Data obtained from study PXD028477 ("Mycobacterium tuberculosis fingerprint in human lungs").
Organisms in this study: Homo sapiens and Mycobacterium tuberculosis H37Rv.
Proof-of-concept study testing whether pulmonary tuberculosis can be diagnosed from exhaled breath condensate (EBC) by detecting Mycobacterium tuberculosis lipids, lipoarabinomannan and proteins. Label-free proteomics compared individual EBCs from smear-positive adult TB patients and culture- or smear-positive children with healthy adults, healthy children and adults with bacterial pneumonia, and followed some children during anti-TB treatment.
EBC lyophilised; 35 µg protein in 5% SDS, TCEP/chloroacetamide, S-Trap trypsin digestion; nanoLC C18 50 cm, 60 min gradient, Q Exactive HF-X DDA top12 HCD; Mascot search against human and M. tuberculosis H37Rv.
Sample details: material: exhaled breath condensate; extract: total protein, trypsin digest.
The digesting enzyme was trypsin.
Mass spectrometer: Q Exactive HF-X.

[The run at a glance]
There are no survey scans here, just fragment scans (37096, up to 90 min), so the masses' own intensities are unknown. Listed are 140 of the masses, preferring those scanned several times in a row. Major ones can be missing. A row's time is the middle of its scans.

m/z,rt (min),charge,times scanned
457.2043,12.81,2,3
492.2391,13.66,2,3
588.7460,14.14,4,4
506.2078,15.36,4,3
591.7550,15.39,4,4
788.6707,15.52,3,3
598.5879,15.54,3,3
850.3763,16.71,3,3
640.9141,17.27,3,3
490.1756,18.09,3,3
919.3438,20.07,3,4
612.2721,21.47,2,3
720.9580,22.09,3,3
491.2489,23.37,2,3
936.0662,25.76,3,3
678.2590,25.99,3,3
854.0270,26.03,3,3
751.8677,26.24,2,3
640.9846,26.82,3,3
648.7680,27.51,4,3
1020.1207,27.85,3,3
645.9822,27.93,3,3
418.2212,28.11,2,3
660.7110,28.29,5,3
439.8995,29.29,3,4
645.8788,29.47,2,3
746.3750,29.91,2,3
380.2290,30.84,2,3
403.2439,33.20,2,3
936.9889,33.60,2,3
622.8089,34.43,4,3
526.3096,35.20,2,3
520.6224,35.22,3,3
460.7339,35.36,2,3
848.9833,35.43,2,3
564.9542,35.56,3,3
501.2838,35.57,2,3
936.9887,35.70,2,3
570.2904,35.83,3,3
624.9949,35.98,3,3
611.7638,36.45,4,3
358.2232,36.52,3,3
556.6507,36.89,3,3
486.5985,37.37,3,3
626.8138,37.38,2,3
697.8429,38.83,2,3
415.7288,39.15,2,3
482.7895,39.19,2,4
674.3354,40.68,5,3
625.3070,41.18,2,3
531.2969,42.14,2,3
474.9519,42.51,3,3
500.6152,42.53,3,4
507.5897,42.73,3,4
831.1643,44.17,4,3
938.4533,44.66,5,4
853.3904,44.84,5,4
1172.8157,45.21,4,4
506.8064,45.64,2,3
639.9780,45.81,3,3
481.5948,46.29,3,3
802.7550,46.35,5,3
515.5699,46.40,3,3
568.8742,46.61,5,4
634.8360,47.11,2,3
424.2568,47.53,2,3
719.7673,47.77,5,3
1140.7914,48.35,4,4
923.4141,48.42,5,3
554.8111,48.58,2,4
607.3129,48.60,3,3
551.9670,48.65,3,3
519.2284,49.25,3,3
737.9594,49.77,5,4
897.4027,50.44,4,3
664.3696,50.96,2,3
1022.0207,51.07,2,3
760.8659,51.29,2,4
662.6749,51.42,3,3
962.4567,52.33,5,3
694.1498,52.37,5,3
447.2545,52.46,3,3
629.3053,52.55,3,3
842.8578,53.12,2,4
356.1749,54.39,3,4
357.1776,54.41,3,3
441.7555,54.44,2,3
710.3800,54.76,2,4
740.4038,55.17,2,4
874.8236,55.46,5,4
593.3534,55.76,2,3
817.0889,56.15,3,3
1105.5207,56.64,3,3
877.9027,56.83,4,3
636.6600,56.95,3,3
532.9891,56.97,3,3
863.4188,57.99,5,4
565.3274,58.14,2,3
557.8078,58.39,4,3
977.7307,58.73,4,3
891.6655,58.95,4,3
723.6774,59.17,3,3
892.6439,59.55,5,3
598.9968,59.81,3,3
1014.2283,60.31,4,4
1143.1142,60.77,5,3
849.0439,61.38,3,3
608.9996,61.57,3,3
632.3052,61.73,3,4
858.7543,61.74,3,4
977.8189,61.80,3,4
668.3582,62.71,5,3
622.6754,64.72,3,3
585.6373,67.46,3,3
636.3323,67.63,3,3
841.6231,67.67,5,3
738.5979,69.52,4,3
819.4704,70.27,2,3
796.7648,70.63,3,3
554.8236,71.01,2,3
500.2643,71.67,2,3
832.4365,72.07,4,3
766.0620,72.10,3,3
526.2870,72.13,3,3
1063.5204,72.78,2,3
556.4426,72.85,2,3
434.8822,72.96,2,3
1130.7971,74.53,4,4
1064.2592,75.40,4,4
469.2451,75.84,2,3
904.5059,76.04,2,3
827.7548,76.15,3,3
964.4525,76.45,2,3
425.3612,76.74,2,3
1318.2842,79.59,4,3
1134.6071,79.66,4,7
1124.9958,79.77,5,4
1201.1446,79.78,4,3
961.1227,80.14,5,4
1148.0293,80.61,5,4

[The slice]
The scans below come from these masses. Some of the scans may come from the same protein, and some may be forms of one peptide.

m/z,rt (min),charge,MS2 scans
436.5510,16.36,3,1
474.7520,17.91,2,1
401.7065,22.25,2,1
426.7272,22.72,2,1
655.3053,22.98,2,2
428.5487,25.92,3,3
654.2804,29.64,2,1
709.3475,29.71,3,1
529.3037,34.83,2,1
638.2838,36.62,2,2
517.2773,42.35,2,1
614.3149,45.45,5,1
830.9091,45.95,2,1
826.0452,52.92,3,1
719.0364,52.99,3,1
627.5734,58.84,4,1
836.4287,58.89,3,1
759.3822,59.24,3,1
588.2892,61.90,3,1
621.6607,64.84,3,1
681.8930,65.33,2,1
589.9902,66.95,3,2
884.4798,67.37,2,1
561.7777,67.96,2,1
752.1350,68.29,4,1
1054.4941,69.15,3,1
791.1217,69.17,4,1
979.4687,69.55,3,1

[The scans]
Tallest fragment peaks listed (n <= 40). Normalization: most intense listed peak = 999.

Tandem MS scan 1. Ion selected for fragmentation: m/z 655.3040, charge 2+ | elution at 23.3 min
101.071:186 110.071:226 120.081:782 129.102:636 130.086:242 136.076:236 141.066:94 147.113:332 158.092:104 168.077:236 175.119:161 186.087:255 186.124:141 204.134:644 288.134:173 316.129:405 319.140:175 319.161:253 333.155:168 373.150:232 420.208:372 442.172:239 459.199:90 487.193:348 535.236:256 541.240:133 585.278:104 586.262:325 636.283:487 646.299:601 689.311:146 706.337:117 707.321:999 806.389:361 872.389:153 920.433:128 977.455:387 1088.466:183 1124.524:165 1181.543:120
Leading candidate: QGFGNVATN[Deamidated]TDGK
ID confidence: almost certain
From: Fibrinogen beta chain (FGB, P02675)
Assigned peaks: a1 = 101.071 | immonium F = 120.081 | y1-H2O = 129.102 | y1-NH3 = 130.086 | y1 = 147.113 | a2 = 158.092 | b2-H2O = 168.077 | b2 = 186.087 | y2-H2O = 186.124 | y2 = 204.134 | b3-NH3 = 316.129 | internal-FGN = 319.140 | y3 = 319.161 | b3 = 333.155 | b4-NH3 = 373.150 | y4 = 420.208 | b5-NH3 = 487.193 | y5 = 535.236 | b6-H2O = 585.278 | b6-NH3 = 586.262 | y6 = 636.283 | precursor-H2O^2 = 646.299 | y7-H2O = 689.311 | y7 = 707.321 | y8 = 806.389 | b9-H2O = 872.389 | y9 = 920.433 | y10 = 977.455 | b11-H2O = 1088.466 | y11 = 1124.524 | y12 = 1181.543

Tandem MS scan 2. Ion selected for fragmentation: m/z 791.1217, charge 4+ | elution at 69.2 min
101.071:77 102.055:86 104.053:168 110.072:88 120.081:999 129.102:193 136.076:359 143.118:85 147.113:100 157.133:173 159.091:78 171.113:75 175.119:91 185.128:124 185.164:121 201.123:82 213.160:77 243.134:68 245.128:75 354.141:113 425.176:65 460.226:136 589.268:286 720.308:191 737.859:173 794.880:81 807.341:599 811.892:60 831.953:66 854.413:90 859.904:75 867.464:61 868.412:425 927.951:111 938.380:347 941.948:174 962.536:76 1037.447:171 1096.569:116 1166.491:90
Leading candidate: FPLYNLGFGHNVDFNFLEVMSMENNGR
ID confidence: highly likely
From: Inter-alpha-trypsin inhibitor heavy chain H1 (ITIH1, P19827)
Assigned peaks: immonium E = 102.055 | immonium M = 104.053 | immonium H = 110.072 | immonium F = 120.081 | immonium Y = 136.076 | internal-LG-CO = 143.118 | internal-LG = 171.113 | y1 = 175.119 | internal-LE = 243.134 | b2 = 245.128 | y4 = 460.226 | y5 = 589.268 | y6 = 720.308 | b13^2 = 737.859 | y7 = 807.341 | b15-NH3^2 = 859.904 | b15^2 = 868.412 | y8 = 938.380 | b16^2 = 941.948 | y9 = 1037.447 | y10 = 1166.491

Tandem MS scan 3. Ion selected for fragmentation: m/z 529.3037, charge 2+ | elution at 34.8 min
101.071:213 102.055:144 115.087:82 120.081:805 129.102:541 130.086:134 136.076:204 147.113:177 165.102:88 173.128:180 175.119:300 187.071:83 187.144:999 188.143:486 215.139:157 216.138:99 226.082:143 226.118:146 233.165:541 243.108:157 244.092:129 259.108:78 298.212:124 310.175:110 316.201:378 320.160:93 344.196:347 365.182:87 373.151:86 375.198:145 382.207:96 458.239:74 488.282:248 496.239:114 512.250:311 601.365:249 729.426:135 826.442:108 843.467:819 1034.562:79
Leading candidate: TINQLLAER
ID confidence: almost certain
From: Inter-alpha-trypsin inhibitor heavy chain H2 (ITIH2, P19823)
Assigned peaks: immonium Q = 101.071 | immonium E = 102.055 | y1 = 175.119 | a2 = 187.144 | b2 = 215.139 | internal-LLA = 298.212 | y3 = 375.198 | y4 = 488.282 | y5 = 601.365 | y6 = 729.426 | y7-NH3 = 826.442 | y7 = 843.467

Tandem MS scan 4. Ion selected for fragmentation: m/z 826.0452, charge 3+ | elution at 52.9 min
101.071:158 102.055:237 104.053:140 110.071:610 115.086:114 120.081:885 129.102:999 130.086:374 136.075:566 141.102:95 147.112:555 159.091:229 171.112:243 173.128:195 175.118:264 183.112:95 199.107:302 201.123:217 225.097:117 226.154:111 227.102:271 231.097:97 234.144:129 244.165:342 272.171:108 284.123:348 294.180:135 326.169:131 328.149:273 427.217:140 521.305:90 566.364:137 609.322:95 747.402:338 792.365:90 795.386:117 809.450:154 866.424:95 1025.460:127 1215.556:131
Leading candidate: TPEVTC[Cysteinyl]VVVDVSHEDPEVQFK
ID confidence: less likely
From: Immunoglobulin heavy constant gamma 3 (IGHG3, P01860), if the peptide is right
Assigned peaks: immonium Q = 101.071 | immonium E = 102.055 | immonium H = 110.071 | immonium F = 120.081 | y1-H2O = 129.102 | y1-NH3 = 130.086 | y1 = 147.112 | a2 = 171.112 | internal-VT-CO = 173.128 | internal-VT-H2O = 183.112 | b2 = 199.107 | internal-VT = 201.123 | internal-SH = 225.097 | internal-PE = 227.102 | y2 = 294.180 | internal-PEV = 326.169 | b3 = 328.149 | b4 = 427.217 | y4 = 521.305 | y6 = 747.402 | y20^3 = 792.365 | y17^2 = 1025.460 | y10 = 1215.556

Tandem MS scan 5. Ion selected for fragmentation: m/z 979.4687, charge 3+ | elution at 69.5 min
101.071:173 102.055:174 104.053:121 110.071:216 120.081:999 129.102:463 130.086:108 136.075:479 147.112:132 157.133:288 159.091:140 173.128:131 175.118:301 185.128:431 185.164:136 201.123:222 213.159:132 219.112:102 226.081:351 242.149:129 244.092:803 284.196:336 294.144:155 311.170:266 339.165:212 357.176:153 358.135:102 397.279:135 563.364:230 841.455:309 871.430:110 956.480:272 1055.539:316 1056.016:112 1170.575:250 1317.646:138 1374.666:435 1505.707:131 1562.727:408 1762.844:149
Leading candidate: ENIQDNISLFSLGMGFDVDYDFLKR
ID confidence: highly likely
From: Inter-alpha-trypsin inhibitor heavy chain H2 (ITIH2, P19823)
Assigned peaks: immonium Q = 101.071 | a1 = 102.055 | immonium M = 104.053 | immonium F = 120.081 | immonium Y = 136.075 | internal-IS-CO = 173.128 | y1 = 175.118 | internal-IS = 201.123 | b2-H2O = 226.081 | internal-IQ = 242.149 | b2 = 244.092 | b3-H2O = 339.165 | b3 = 357.176 | internal-QDN = 358.135 | y4 = 563.364 | y6 = 841.455 | y7 = 956.480 | y8 = 1055.539 | y9 = 1170.575 | y10 = 1317.646 | y12 = 1505.707 | y15 = 1762.844

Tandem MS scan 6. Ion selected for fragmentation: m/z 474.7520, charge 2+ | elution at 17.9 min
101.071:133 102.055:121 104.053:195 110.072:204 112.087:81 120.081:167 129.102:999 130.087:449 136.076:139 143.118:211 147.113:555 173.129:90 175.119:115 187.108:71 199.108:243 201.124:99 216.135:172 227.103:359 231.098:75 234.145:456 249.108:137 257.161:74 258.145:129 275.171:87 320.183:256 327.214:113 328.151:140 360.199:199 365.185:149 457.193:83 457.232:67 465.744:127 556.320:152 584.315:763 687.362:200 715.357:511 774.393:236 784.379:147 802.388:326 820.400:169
Leading candidate: GLRQEMSK
ID confidence: almost certain
From: Apolipoprotein A-I (APOA1, P02647)
Assigned peaks: immonium Q = 101.071 | immonium E = 102.055 | immonium M = 104.053 | immonium R-NH3 = 112.087 | y1-H2O = 129.102 | y1-NH3 = 130.087 | a2 = 143.118 | y1 = 147.113 | y2-H2O = 216.135 | y2 = 234.145 | b3 = 327.214 | y3 = 365.185 | precursor-H2O^2 = 465.744 | a5 = 556.320 | b5 = 584.315 | a6 = 687.362 | b6 = 715.357 | a7 = 774.393 | b7-H2O = 784.379 | b7 = 802.388

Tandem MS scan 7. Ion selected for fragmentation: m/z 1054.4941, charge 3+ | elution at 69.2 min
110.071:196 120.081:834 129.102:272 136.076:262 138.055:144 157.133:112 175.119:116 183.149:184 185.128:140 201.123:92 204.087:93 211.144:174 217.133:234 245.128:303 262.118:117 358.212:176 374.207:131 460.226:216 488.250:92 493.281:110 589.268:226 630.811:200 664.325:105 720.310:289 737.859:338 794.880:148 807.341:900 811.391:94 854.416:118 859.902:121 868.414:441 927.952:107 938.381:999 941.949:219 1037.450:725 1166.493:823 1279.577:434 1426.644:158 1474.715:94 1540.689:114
The same neutral mass as scan 2, at another charge and at about the same time. Recurring here: that scan's y1, y4, y5, y6, y7, y8, y9 and y10.
Leading candidate: FPLYNLGFGHNVDFNFLEVMSMENNGR
ID confidence: almost certain
From: Inter-alpha-trypsin inhibitor heavy chain H1 (ITIH1, P19827)
Assigned peaks: immonium H = 110.071 | immonium F = 120.081 | immonium Y = 136.076 | y1 = 175.119 | internal-PL-CO = 183.149 | internal-PL = 211.144 | a2 = 217.133 | b2 = 245.128 | internal-FN = 262.118 | b3 = 358.212 | internal-PLY = 374.207 | y4 = 460.226 | internal-PLYN = 488.250 | y5 = 589.268 | b11^2 = 630.811 | y6 = 720.310 | b13^2 = 737.859 | y7 = 807.341 | b14^2 = 811.391 | b15-NH3^2 = 859.902 | b15^2 = 868.414 | y8 = 938.381 | b16^2 = 941.949 | y9 = 1037.450 | y10 = 1166.493 | y11 = 1279.577 | y12 = 1426.644 | b13 = 1474.715 | y13 = 1540.689

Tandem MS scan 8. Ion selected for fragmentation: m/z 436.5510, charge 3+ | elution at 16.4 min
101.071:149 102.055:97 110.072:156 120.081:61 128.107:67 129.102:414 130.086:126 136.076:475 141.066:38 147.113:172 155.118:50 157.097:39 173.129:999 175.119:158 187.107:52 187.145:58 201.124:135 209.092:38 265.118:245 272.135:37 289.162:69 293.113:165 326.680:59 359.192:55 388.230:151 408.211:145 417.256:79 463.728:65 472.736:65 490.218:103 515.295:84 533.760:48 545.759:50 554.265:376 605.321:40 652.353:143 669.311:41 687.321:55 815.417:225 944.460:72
Leading candidate: TVYEYHRPDK
ID confidence: almost certain
From: Complement C5 (C5, P01031)
Assigned peaks: immonium E = 102.055 | immonium H = 110.072 | y1-H2O = 129.102 | y1-NH3 = 130.086 | immonium Y = 136.076 | y1 = 147.113 | a2 = 173.129 | b2 = 201.124 | internal-YE-CO = 265.118 | internal-YE = 293.113 | y5^2 = 326.680 | y3 = 359.192 | y6^2 = 408.211 | y7-H2O^2 = 463.728 | y7^2 = 472.736 | y4 = 515.295 | y8^2 = 554.265 | y5 = 652.353 | y6 = 815.417 | y7 = 944.460

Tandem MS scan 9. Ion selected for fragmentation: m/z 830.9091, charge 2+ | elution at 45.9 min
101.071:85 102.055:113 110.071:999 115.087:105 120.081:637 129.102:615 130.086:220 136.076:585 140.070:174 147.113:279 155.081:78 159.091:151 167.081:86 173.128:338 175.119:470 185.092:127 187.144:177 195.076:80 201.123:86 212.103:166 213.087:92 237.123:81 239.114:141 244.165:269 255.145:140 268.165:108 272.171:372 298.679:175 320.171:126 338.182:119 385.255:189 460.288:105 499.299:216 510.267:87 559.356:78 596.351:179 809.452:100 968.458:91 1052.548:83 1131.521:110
Leading candidate: VPGLYYFTYHASSR
ID confidence: about even
From: Complement C1q subcomponent subunit B (C1QB, P02746), if the peptide is right
Assigned peaks: immonium H = 110.071 | immonium F = 120.081 | immonium Y = 136.076 | y1 = 175.119 | internal-PGL = 268.165 | y8 = 968.458 | y9 = 1131.521

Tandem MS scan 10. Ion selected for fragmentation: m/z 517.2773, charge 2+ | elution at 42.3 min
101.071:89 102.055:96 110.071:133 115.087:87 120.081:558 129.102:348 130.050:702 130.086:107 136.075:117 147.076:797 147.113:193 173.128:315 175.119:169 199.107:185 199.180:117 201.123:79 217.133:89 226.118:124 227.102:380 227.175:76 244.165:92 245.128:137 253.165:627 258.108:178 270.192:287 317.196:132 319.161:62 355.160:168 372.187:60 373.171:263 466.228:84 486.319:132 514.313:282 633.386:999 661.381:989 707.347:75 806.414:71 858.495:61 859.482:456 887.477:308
Leading candidate: IRPFFPQ[Deamidated]Q
ID confidence: highly likely
From: Fibrinogen beta chain (FGB, P02675)
Assigned peaks: immonium Q = 101.071 | immonium F = 120.081 | y1-NH3 = 130.050 | y1 = 147.076 | internal-PQ[Deamidated]-CO = 199.107 | internal-PF-CO = 217.133 | internal-PQ[Deamidated] = 227.102 | internal-PF = 245.128 | b2-NH3 = 253.165 | y2-H2O = 258.108 | b2 = 270.192 | y3-H2O = 355.160 | y3 = 373.171 | a4 = 486.319 | b4 = 514.313 | a5 = 633.386 | b5 = 661.381 | a7 = 859.482 | b7 = 887.477

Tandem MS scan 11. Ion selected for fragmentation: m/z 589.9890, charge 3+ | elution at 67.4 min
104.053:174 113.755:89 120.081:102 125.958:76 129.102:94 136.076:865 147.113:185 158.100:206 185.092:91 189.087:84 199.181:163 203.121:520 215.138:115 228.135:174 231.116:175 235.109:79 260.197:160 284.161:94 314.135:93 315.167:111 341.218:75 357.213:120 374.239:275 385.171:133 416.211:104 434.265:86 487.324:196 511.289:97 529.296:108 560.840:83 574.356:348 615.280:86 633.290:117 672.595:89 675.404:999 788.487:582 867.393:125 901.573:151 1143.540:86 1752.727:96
Leading candidate: MVETTAYALLTSLNLK
ID confidence: almost certain
From: Complement C5 (C5, P01031)
Assigned peaks: immonium M = 104.053 | y1-H2O = 129.102 | immonium Y = 136.076 | y1 = 147.113 | internal-TS = 189.087 | a2 = 203.121 | internal-LT = 215.138 | internal-LN = 228.135 | b2 = 231.116 | internal-AY = 235.109 | y2 = 260.197 | internal-SLN = 315.167 | internal-LNL = 341.218 | y3-NH3 = 357.213 | y3 = 374.239 | internal-TSLN = 416.211 | y4 = 487.324 | y5 = 574.356 | b6-H2O = 615.280 | b6 = 633.290 | y6 = 675.404 | y7 = 788.487 | b8 = 867.393 | y8 = 901.573

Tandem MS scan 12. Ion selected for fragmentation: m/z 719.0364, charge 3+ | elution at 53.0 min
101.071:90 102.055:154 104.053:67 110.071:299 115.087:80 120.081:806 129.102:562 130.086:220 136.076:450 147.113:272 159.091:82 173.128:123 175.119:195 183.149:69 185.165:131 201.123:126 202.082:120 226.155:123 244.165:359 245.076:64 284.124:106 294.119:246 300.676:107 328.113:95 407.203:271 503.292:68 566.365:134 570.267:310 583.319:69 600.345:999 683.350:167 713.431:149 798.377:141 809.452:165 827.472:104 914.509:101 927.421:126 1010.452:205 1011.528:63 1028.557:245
Leading candidate: [Formyl]-HQLYIDETVNSNIPTNLR
ID confidence: highly likely
From: Fibrinogen beta chain (FGB, P02675)
Assigned peaks: immonium Q = 101.071 | immonium E = 102.055 | immonium H = 110.071 | immonium Y = 136.076 | internal-TV-CO = 173.128 | y1 = 175.119 | internal-TV = 201.123 | internal-NS = 202.082 | internal-DE = 245.076 | b2 = 294.119 | y5^2 = 300.676 | b3 = 407.203 | y4 = 503.292 | b4 = 570.267 | y5-NH3 = 583.319 | y5 = 600.345 | b5 = 683.350 | y6 = 713.431 | b6 = 798.377 | y7 = 827.472 | y8 = 914.509 | b7 = 927.421 | b8-H2O = 1010.452 | y9-NH3 = 1011.528

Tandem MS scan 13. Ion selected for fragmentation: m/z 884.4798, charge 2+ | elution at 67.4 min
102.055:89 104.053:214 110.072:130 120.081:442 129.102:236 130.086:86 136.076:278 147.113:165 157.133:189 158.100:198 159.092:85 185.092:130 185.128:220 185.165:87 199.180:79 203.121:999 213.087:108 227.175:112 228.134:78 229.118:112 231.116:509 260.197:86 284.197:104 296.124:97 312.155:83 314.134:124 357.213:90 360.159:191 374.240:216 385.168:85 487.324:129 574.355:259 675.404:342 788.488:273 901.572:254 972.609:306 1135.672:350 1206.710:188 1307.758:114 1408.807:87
Same neutral mass as scan 11, in a different charge state and at about the same time. Shared peaks include scan 11's y1, y2, y3, y4, y5, y6, y7 and y8.
Leading candidate: MVETTAYALLTSLNLK
ID confidence: almost certain
From: Complement C5 (C5, P01031)
Assigned peaks: immonium E = 102.055 | immonium M = 104.053 | y1-H2O = 129.102 | y1-NH3 = 130.086 | immonium Y = 136.076 | y1 = 147.113 | internal-AL-CO = 157.133 | internal-AL = 185.128 | internal-LL-CO = 199.180 | a2 = 203.121 | internal-LL = 227.175 | internal-LN = 228.134 | internal-VE = 229.118 | b2 = 231.116 | y2 = 260.197 | y3-NH3 = 357.213 | b3 = 360.159 | y3 = 374.240 | y4 = 487.324 | y5 = 574.355 | y6 = 675.404 | y7 = 788.488 | y8 = 901.572 | y9 = 972.609 | y10 = 1135.672 | y11 = 1206.710 | y12 = 1307.758 | y13 = 1408.807

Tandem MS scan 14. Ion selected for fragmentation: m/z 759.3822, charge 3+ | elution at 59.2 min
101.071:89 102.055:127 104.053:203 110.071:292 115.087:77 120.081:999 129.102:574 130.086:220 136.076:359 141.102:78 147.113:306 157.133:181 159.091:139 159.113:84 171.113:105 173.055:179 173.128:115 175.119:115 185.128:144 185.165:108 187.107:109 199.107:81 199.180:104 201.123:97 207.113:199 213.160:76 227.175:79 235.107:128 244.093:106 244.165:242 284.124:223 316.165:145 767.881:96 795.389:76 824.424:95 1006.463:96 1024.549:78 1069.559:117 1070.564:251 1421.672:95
Leading candidate: MGPTELLIEMEDWK[Carbamidomethyl]GDKVK
ID confidence: less likely
Other possibilities: MGPTELLIEMEDWKGDK[Carbamidomethyl]VK - less likely
The doubt is over which residue is modified.
From: Fibrinogen beta chain (FGB, P02675), if the peptide is right
Assigned peaks (first sequence): immonium E = 102.055 | immonium M = 104.053 | y1-H2O = 129.102 | y1-NH3 = 130.086 | y1 = 147.113 | immonium W = 159.091 | y12^2 = 767.881 | y13^2 = 824.424 | y11 = 1421.672

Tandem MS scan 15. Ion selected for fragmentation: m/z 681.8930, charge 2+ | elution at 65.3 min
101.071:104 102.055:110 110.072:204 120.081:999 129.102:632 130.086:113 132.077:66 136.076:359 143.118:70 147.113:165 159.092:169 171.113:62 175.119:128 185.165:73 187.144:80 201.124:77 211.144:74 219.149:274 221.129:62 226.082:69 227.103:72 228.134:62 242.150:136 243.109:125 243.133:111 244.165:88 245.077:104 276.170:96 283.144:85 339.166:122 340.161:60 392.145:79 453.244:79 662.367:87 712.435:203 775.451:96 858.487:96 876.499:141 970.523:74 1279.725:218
Leading candidate: KLWAYLTINQL
ID confidence: highly likely
From: Inter-alpha-trypsin inhibitor heavy chain H2 (ITIH2, P19823)
Assigned peaks: immonium Q = 101.071 | immonium Y = 136.076 | immonium W = 159.092 | y2-H2O = 242.150 | y2-NH3 = 243.133 | b5 = 662.367 | b6 = 775.451 | b7-H2O = 858.487 | b7 = 876.499

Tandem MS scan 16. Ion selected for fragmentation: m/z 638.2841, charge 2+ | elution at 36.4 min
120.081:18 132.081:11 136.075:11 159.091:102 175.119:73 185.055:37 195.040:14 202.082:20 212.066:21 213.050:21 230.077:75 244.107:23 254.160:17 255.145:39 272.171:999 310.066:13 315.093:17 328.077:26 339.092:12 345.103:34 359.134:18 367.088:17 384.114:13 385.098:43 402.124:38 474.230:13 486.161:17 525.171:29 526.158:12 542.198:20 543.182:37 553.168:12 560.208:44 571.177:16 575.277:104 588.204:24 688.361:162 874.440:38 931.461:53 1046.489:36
Leading candidate: DNDGWLTSDPR
ID confidence: almost certain
From: Fibrinogen beta chain (FGB, P02675)
Assigned peaks: immonium W = 159.091 | y1 = 175.119 | a2 = 202.082 | b2-H2O = 212.066 | b2-NH3 = 213.050 | b2 = 230.077 | internal-GW = 244.107 | y2-H2O = 254.160 | y2-NH3 = 255.145 | y2 = 272.171 | b3-NH3 = 328.077 | b3 = 345.103 | internal-DGW = 359.134 | b4-H2O = 384.114 | b4-NH3 = 385.098 | b4 = 402.124 | y4 = 474.230 | a5 = 560.208 | b5-NH3 = 571.177 | y5 = 575.277 | b5 = 588.204 | y6 = 688.361 | y7 = 874.440 | y8 = 931.461 | y9 = 1046.489

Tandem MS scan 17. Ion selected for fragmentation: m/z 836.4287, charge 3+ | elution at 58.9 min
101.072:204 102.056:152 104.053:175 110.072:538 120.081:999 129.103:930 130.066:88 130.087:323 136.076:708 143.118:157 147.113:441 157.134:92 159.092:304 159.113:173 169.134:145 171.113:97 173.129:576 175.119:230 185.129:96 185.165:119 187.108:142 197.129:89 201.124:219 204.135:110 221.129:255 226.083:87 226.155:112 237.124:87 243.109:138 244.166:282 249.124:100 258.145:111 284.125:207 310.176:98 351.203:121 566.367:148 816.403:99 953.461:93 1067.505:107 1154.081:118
Leading candidate: TVGGKEDVIWELLNHAQEHFGK
ID confidence: highly likely
Assigned peaks: immonium Q = 101.072 | immonium E = 102.056 | immonium H = 110.072 | immonium F = 120.081 | y1-H2O = 129.103 | y1-NH3 = 130.087 | y1 = 147.113 | immonium W = 159.092 | a2 = 173.129 | y2-NH3 = 187.108 | b2 = 201.124 | y2 = 204.135 | b3 = 258.145 | y3 = 351.203 | y7 = 816.403 | y8 = 953.461 | y9 = 1067.505 | y20^2 = 1154.081

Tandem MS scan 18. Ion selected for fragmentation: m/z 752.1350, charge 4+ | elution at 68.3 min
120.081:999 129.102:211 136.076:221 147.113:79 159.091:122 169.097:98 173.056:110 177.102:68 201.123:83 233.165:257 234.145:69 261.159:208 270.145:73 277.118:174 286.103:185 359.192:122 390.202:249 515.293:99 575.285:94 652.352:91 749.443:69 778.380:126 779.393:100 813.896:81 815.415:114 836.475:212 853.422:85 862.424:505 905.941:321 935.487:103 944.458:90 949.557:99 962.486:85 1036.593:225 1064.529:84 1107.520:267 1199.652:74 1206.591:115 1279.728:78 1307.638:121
Against scan 8, the neutral mass is about 1697.88 Da heavier. Shared peaks include scan 8's y1, y3, y4, y5, y6 and y7.
Leading candidate: IFELFEVGFLSPATFTVYEYHRPDK
ID confidence: almost certain
From: Complement C5 (C5, P01031)
Assigned peaks: immonium F = 120.081 | y1-H2O = 129.102 | immonium Y = 136.076 | y1 = 147.113 | internal-PA = 169.097 | internal-LS = 201.123 | a2 = 233.165 | b2 = 261.159 | internal-PAT = 270.145 | internal-FE = 277.118 | y3 = 359.192 | b3 = 390.202 | y4 = 515.293 | y14^3 = 575.285 | y5 = 652.352 | y12^2 = 778.380 | b6 = 779.393 | y13^2 = 813.896 | y6 = 815.415 | y14-H2O^2 = 853.422 | y14^2 = 862.424 | y15^2 = 905.941 | b8 = 935.487 | y7 = 944.458 | y16^2 = 962.486 | y18^2 = 1064.529 | y8 = 1107.520 | y9 = 1206.591 | y10 = 1307.638
Probably mixed in: DSTYSLSSTLTLSK (2+), giving y2 = 234.145 | y7 = 749.443 | y8 = 836.475 | y9 = 949.557 | y10 = 1036.593 | y11 = 1199.652

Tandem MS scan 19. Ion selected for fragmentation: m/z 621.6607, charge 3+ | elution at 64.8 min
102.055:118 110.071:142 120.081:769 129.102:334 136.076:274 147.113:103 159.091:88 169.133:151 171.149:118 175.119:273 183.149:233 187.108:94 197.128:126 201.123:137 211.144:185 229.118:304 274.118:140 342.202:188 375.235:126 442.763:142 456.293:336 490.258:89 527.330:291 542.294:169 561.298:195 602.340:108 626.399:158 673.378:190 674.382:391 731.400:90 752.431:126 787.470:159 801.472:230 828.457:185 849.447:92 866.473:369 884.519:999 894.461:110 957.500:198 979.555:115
Leading candidate: GSFALSFPVESDVAPIAR
ID confidence: highly likely
From: Pregnancy zone protein (PZP, P20742)
Assigned peaks: immonium E = 102.055 | immonium F = 120.081 | y1 = 175.119 | b3-H2O = 274.118 | y4 = 456.293 | y5 = 527.330 | y6 = 626.399 | y8 = 828.457 | y9 = 957.500

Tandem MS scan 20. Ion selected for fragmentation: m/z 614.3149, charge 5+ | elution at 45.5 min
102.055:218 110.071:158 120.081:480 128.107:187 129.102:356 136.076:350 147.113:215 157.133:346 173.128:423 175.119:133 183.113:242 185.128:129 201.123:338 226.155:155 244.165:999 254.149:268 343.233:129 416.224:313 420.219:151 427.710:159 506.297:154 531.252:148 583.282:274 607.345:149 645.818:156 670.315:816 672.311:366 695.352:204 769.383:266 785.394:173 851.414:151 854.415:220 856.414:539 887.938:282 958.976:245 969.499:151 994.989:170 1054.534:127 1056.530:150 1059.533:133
Leading candidate: AHTSFQISLTISYTGN[Deamidated]RPASNM[Oxidation]VIVDVK picked at isotope +1
ID confidence: less likely
Other possibilities: AHTSFQISLTISYTGNRPASN[Deamidated]M[Oxidation]VIVDVK picked at isotope +1 - less likely; AHTSFQISLTISYTGNRPASNM[Oxidation]VIVDVK picked at isotope +2 - less likely
The 1 Da shift has two readings: isotope or deamidation.
From: Pregnancy zone protein (PZP, P20742), if the peptide is right
Assigned peaks (first sequence): immonium H = 110.071 | immonium F = 120.081 | y1-H2O = 129.102 | immonium Y = 136.076 | y1 = 147.113 | b8-H2O^2 = 427.710 | b6 = 672.311 | b7 = 785.394 | b8-H2O = 854.415

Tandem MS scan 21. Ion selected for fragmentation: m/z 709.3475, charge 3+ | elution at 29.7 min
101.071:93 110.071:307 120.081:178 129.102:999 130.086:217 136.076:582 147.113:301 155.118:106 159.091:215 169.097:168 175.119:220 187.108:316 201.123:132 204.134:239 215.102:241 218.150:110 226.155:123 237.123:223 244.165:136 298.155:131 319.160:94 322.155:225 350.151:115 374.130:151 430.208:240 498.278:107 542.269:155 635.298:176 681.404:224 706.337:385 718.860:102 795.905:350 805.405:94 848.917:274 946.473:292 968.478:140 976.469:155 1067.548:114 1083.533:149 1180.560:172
Compared with scan 1, this peptide measures about 816.43 Da heavier. Recurring here: that scan's y1, y2 and y3.
Leading candidate: KWDPYKQGFGNVATNTDGK
ID confidence: almost certain
From: Fibrinogen beta chain (FGB, P02675)
Assigned peaks: immonium Q = 101.071 | immonium F = 120.081 | y1-H2O = 129.102 | y1-NH3 = 130.086 | immonium Y = 136.076 | y1 = 147.113 | immonium W = 159.091 | y2-NH3 = 187.108 | y2 = 204.134 | b2-NH3 = 298.155 | y3 = 319.160 | b3 = 430.208 | y6 = 635.298 | y7 = 706.337 | y14^2 = 718.860 | y8 = 805.405 | y16^2 = 848.917 | b7 = 946.473 | y10 = 976.469 | y12 = 1180.560

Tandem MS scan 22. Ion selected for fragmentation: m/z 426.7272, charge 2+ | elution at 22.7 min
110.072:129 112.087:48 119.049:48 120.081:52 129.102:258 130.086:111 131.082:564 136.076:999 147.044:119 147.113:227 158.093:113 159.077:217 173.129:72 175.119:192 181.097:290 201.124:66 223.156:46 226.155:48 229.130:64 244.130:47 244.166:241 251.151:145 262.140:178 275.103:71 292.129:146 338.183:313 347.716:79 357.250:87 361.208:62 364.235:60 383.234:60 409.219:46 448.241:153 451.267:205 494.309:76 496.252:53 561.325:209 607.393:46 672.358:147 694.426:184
Leading candidate: YQISVN[Deamidated]K
ID confidence: almost certain
From: Fibrinogen beta chain (FGB, P02675)
Assigned peaks: y1-H2O = 129.102 | y1-NH3 = 130.086 | immonium Y = 136.076 | y1 = 147.113 | y2-H2O = 244.130 | y2 = 262.140 | b2-NH3 = 275.103 | b2 = 292.129 | y3 = 361.208 | y4 = 448.241 | y5 = 561.325 | y6-NH3 = 672.358

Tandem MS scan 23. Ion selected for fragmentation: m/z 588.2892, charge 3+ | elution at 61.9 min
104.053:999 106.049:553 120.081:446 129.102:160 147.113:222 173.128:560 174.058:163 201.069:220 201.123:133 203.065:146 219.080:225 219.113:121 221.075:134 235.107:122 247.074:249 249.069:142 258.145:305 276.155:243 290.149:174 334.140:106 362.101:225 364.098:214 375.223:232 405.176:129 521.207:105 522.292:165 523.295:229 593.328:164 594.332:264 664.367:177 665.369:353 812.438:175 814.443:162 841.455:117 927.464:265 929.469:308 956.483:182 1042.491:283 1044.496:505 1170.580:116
Compared with scan 5, the neutral mass is about 1173.54 Da lighter. Recurring here: that scan's y6, y7 and y9.
Leading candidate: SLGMGFDVDYDFLKR
ID confidence: more likely than not
From: Inter-alpha-trypsin inhibitor heavy chain H2 (ITIH2, P19823), if the peptide is right
Assigned peaks: immonium M = 104.053 | immonium F = 120.081 | a2 = 173.128 | b2 = 201.123 | b3 = 258.145 | y6 = 841.455 | y7 = 956.483 | y9 = 1170.580

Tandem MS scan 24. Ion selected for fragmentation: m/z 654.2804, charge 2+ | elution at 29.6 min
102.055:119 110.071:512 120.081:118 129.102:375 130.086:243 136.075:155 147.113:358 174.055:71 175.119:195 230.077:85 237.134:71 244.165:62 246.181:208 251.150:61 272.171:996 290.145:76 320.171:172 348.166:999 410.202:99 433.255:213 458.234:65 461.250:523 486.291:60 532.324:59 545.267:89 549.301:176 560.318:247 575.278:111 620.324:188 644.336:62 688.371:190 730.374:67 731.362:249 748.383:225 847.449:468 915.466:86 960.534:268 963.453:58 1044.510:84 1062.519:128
Compared with scan 16, the neutral mass is about 31.99 Da heavier. The peaks in common include scan 16's b2, y1, y2 and y5. Shifted by that mass: that scan's y8 to 963.453.
Leading candidate: DNDGW[Dioxidation]LTSDPR
ID confidence: highly likely
From: Fibrinogen beta chain (FGB, P02675)
Assigned peaks: y1 = 175.119 | b2 = 230.077 | y2 = 272.171 | y5 = 575.278 | y8 = 963.453

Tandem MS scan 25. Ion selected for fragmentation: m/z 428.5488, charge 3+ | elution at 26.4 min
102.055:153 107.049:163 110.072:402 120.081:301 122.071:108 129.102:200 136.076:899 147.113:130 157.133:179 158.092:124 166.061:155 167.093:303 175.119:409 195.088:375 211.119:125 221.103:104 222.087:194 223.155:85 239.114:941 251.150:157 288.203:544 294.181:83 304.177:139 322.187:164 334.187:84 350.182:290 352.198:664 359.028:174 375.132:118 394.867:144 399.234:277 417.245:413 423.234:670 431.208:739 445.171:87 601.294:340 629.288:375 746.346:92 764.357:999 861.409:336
Leading candidate: THLAPYSD[Dehydrated]ELR
ID confidence: about even
Other possibilities: THLAPYS[Dehydrated]DELR - less likely
The doubt is over which residue is modified.
From: Apolipoprotein A-I (APOA1, P02647)
Assigned peaks (first sequence): immonium E = 102.055 | immonium H = 110.072 | immonium Y = 136.076 | y1-NH3 = 158.092 | y1 = 175.119 | a2 = 211.119 | b2-H2O = 221.103 | internal-HL-CO = 223.155 | b2 = 239.114 | internal-HL = 251.150 | y2 = 288.203 | internal-HLA = 322.187 | b3-H2O = 334.187 | b3 = 352.198 | y10^3 = 394.867 | y3-H2O = 399.234 | y3 = 417.245 | b4 = 423.234 | y7^2 = 431.208 | internal-PYSD[Dehydrated] = 445.171 | y5 = 601.294 | y6-H2O = 746.346 | y6 = 764.357 | y7 = 861.409

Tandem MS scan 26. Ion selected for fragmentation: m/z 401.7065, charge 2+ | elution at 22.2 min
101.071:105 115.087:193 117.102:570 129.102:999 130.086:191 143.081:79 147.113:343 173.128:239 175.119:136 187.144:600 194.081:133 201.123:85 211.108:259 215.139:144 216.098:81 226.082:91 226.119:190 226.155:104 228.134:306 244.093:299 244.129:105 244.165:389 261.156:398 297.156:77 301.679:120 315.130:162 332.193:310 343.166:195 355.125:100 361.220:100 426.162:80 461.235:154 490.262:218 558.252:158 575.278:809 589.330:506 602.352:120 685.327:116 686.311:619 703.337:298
Leading candidate: VQNEANK
ID confidence: almost certain
From: Fibrinogen beta chain (FGB, P02675)
Assigned peaks: immonium Q = 101.071 | y1-H2O = 129.102 | y1-NH3 = 130.086 | y1 = 147.113 | b2-NH3 = 211.108 | internal-NE-CO = 216.098 | internal-NE-H2O = 226.082 | b2 = 228.134 | internal-NE = 244.093 | y2-NH3 = 244.129 | y2 = 261.156 | internal-NEA = 315.130 | y3 = 332.193 | y6-H2O^2 = 343.166 | y4 = 461.235 | y5-NH3 = 558.252 | y5 = 575.278 | y6-H2O = 685.327 | y6-NH3 = 686.311 | y6 = 703.337

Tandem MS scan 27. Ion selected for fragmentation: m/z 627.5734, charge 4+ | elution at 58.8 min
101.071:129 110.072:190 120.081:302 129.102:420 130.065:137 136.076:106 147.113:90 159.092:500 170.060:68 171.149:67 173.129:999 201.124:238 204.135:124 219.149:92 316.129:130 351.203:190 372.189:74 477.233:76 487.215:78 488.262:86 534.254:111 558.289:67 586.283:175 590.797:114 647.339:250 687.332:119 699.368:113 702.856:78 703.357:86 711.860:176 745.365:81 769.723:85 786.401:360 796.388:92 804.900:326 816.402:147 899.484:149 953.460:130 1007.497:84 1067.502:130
Same neutral mass as scan 17, in a different charge state and at about the same time. Recurring here: scan 17's b2, y1, y2, y3, y7, y8 and y9.
Leading candidate: TVGGKEDVIWELLNHAQEHFGK
ID confidence: almost certain
Assigned peaks: immonium Q = 101.071 | immonium H = 110.072 | immonium F = 120.081 | y1-H2O = 129.102 | y1 = 147.113 | immonium W = 159.092 | a2 = 173.129 | b2 = 201.124 | y2 = 204.135 | internal-WE = 316.129 | y3 = 351.203 | internal-GGKE = 372.189 | y8^2 = 477.233 | y4 = 488.262 | y9^2 = 534.254 | y10^2 = 590.797 | y11^2 = 647.339 | b7 = 687.332 | y12-H2O^2 = 702.856 | y12-H2O^2 13C = 703.357 | y12^2 = 711.860 | y6 = 745.365 | y20^3 = 769.723 | b8 = 786.401 | y13-NH3^2 = 796.388 | y13^2 = 804.900 | y7 = 816.402 | b9 = 899.484 | y8 = 953.460 | y9 = 1067.502

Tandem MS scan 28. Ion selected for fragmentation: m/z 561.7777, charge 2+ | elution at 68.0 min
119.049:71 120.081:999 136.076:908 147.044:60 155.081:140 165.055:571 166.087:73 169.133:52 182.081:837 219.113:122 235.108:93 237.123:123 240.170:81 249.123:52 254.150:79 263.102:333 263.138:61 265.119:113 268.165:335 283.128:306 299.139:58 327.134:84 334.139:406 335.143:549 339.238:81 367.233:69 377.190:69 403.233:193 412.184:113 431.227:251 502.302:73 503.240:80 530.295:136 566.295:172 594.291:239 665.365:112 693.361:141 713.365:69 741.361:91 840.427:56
Leading candidate: VPGLYYFTY
ID confidence: almost certain
From: Complement C1q subcomponent subunit B (C1QB, P02746) (or a close relative)
Assigned peaks: immonium F = 120.081 | immonium Y = 136.076 | internal-PG = 155.081 | a2 = 169.133 | y1 = 182.081 | internal-FT = 249.123 | b3 = 254.150 | y2-H2O = 265.119 | internal-PGL = 268.165 | y2 = 283.128 | internal-YY-CO = 299.139 | internal-YY = 327.134 | a4 = 339.238 | b4 = 367.233 | y3-H2O = 412.184 | internal-PGLY = 431.227 | a5 = 502.302 | b5 = 530.295 | internal-PGLYY = 594.291 | a6 = 665.365 | b6 = 693.361 | internal-PGLYYF = 741.361 | b7 = 840.427

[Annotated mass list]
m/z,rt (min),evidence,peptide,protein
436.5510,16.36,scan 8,TVYEYHRPDK,C5
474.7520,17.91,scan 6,GLRQEMSK,APOA1
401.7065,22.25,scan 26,VQNEANK,FGB
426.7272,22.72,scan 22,YQISVN[Deamidated]K,FGB
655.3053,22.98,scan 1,QGFGNVATN[Deamidated]TDGK,FGB
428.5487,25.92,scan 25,THLAPYSD[Dehydrated]ELR (site uncertain),APOA1
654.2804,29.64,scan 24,DNDGW[Dioxidation]LTSDPR,FGB
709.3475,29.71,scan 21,KWDPYKQGFGNVATNTDGK,FGB
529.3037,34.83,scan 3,TINQLLAER,ITIH2
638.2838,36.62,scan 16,DNDGWLTSDPR,FGB
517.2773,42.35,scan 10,IRPFFPQ[Deamidated]Q,FGB
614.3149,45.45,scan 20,AHTSFQISLTISYTGN[Deamidated]RPASNM[Oxidation]VIVDVK picked at isotope +1 (only a guess),"PZP, if the peptide is right"
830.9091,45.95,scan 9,VPGLYYFTYHASSR (uncertain),"C1QB, if the peptide is right"
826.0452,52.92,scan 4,TPEVTC[Cysteinyl]VVVDVSHEDPEVQFK (only a guess),"IGHG3, if the peptide is right"
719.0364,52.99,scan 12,[Formyl]-HQLYIDETVNSNIPTNLR,FGB
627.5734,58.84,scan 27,TVGGKEDVIWELLNHAQEHFGK,-
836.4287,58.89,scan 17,TVGGKEDVIWELLNHAQEHFGK,-
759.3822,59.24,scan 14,MGPTELLIEMEDWK[Carbamidomethyl]GDKVK (only a guess),"FGB, if the peptide is right"
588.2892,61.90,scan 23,SLGMGFDVDYDFLKR (uncertain),"ITIH2, if the peptide is right"
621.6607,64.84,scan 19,GSFALSFPVESDVAPIAR,PZP
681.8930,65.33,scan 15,KLWAYLTINQL,ITIH2
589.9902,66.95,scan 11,MVETTAYALLTSLNLK,C5
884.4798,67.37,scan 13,MVETTAYALLTSLNLK,C5
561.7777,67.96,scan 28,VPGLYYFTY,C1QB (or a close relative)
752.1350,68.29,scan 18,IFELFEVGFLSPATFTVYEYHRPDK,C5
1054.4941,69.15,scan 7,FPLYNLGFGHNVDFNFLEVMSMENNGR,ITIH1
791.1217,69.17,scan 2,FPLYNLGFGHNVDFNFLEVMSMENNGR,ITIH1
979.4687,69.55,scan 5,ENIQDNISLFSLGMGFDVDYDFLKR,ITIH2

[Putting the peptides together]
- Scans 1, 10, 12, 16, 21, 22, 24 and 26: 7 peptides of Fibrinogen beta chain (FGB, P02675). These scans cover residues 179-196, 295-313, 361-374, 411-421 and 484-491 of its 491 residues. Scan 14 may belong here too.
- Scans 3, 5 and 15: 3 peptides of Inter-alpha-trypsin inhibitor heavy chain H2 (ITIH2, P19823). These scans cover residues 440-464 and 582-596 of its 946 residues. Scan 23 may belong here too.
- Scans 6 and 25: 2 peptides of Apolipoprotein A-I (APOA1, P02647). These scans cover residues 105-112 and 185-195 of its 267 residues.
- Scans 8, 11, 13 and 18: 3 peptides of Complement C5 (C5, P01031). These scans cover residues 1247-1262 and 1479-1503 of its 1676 residues.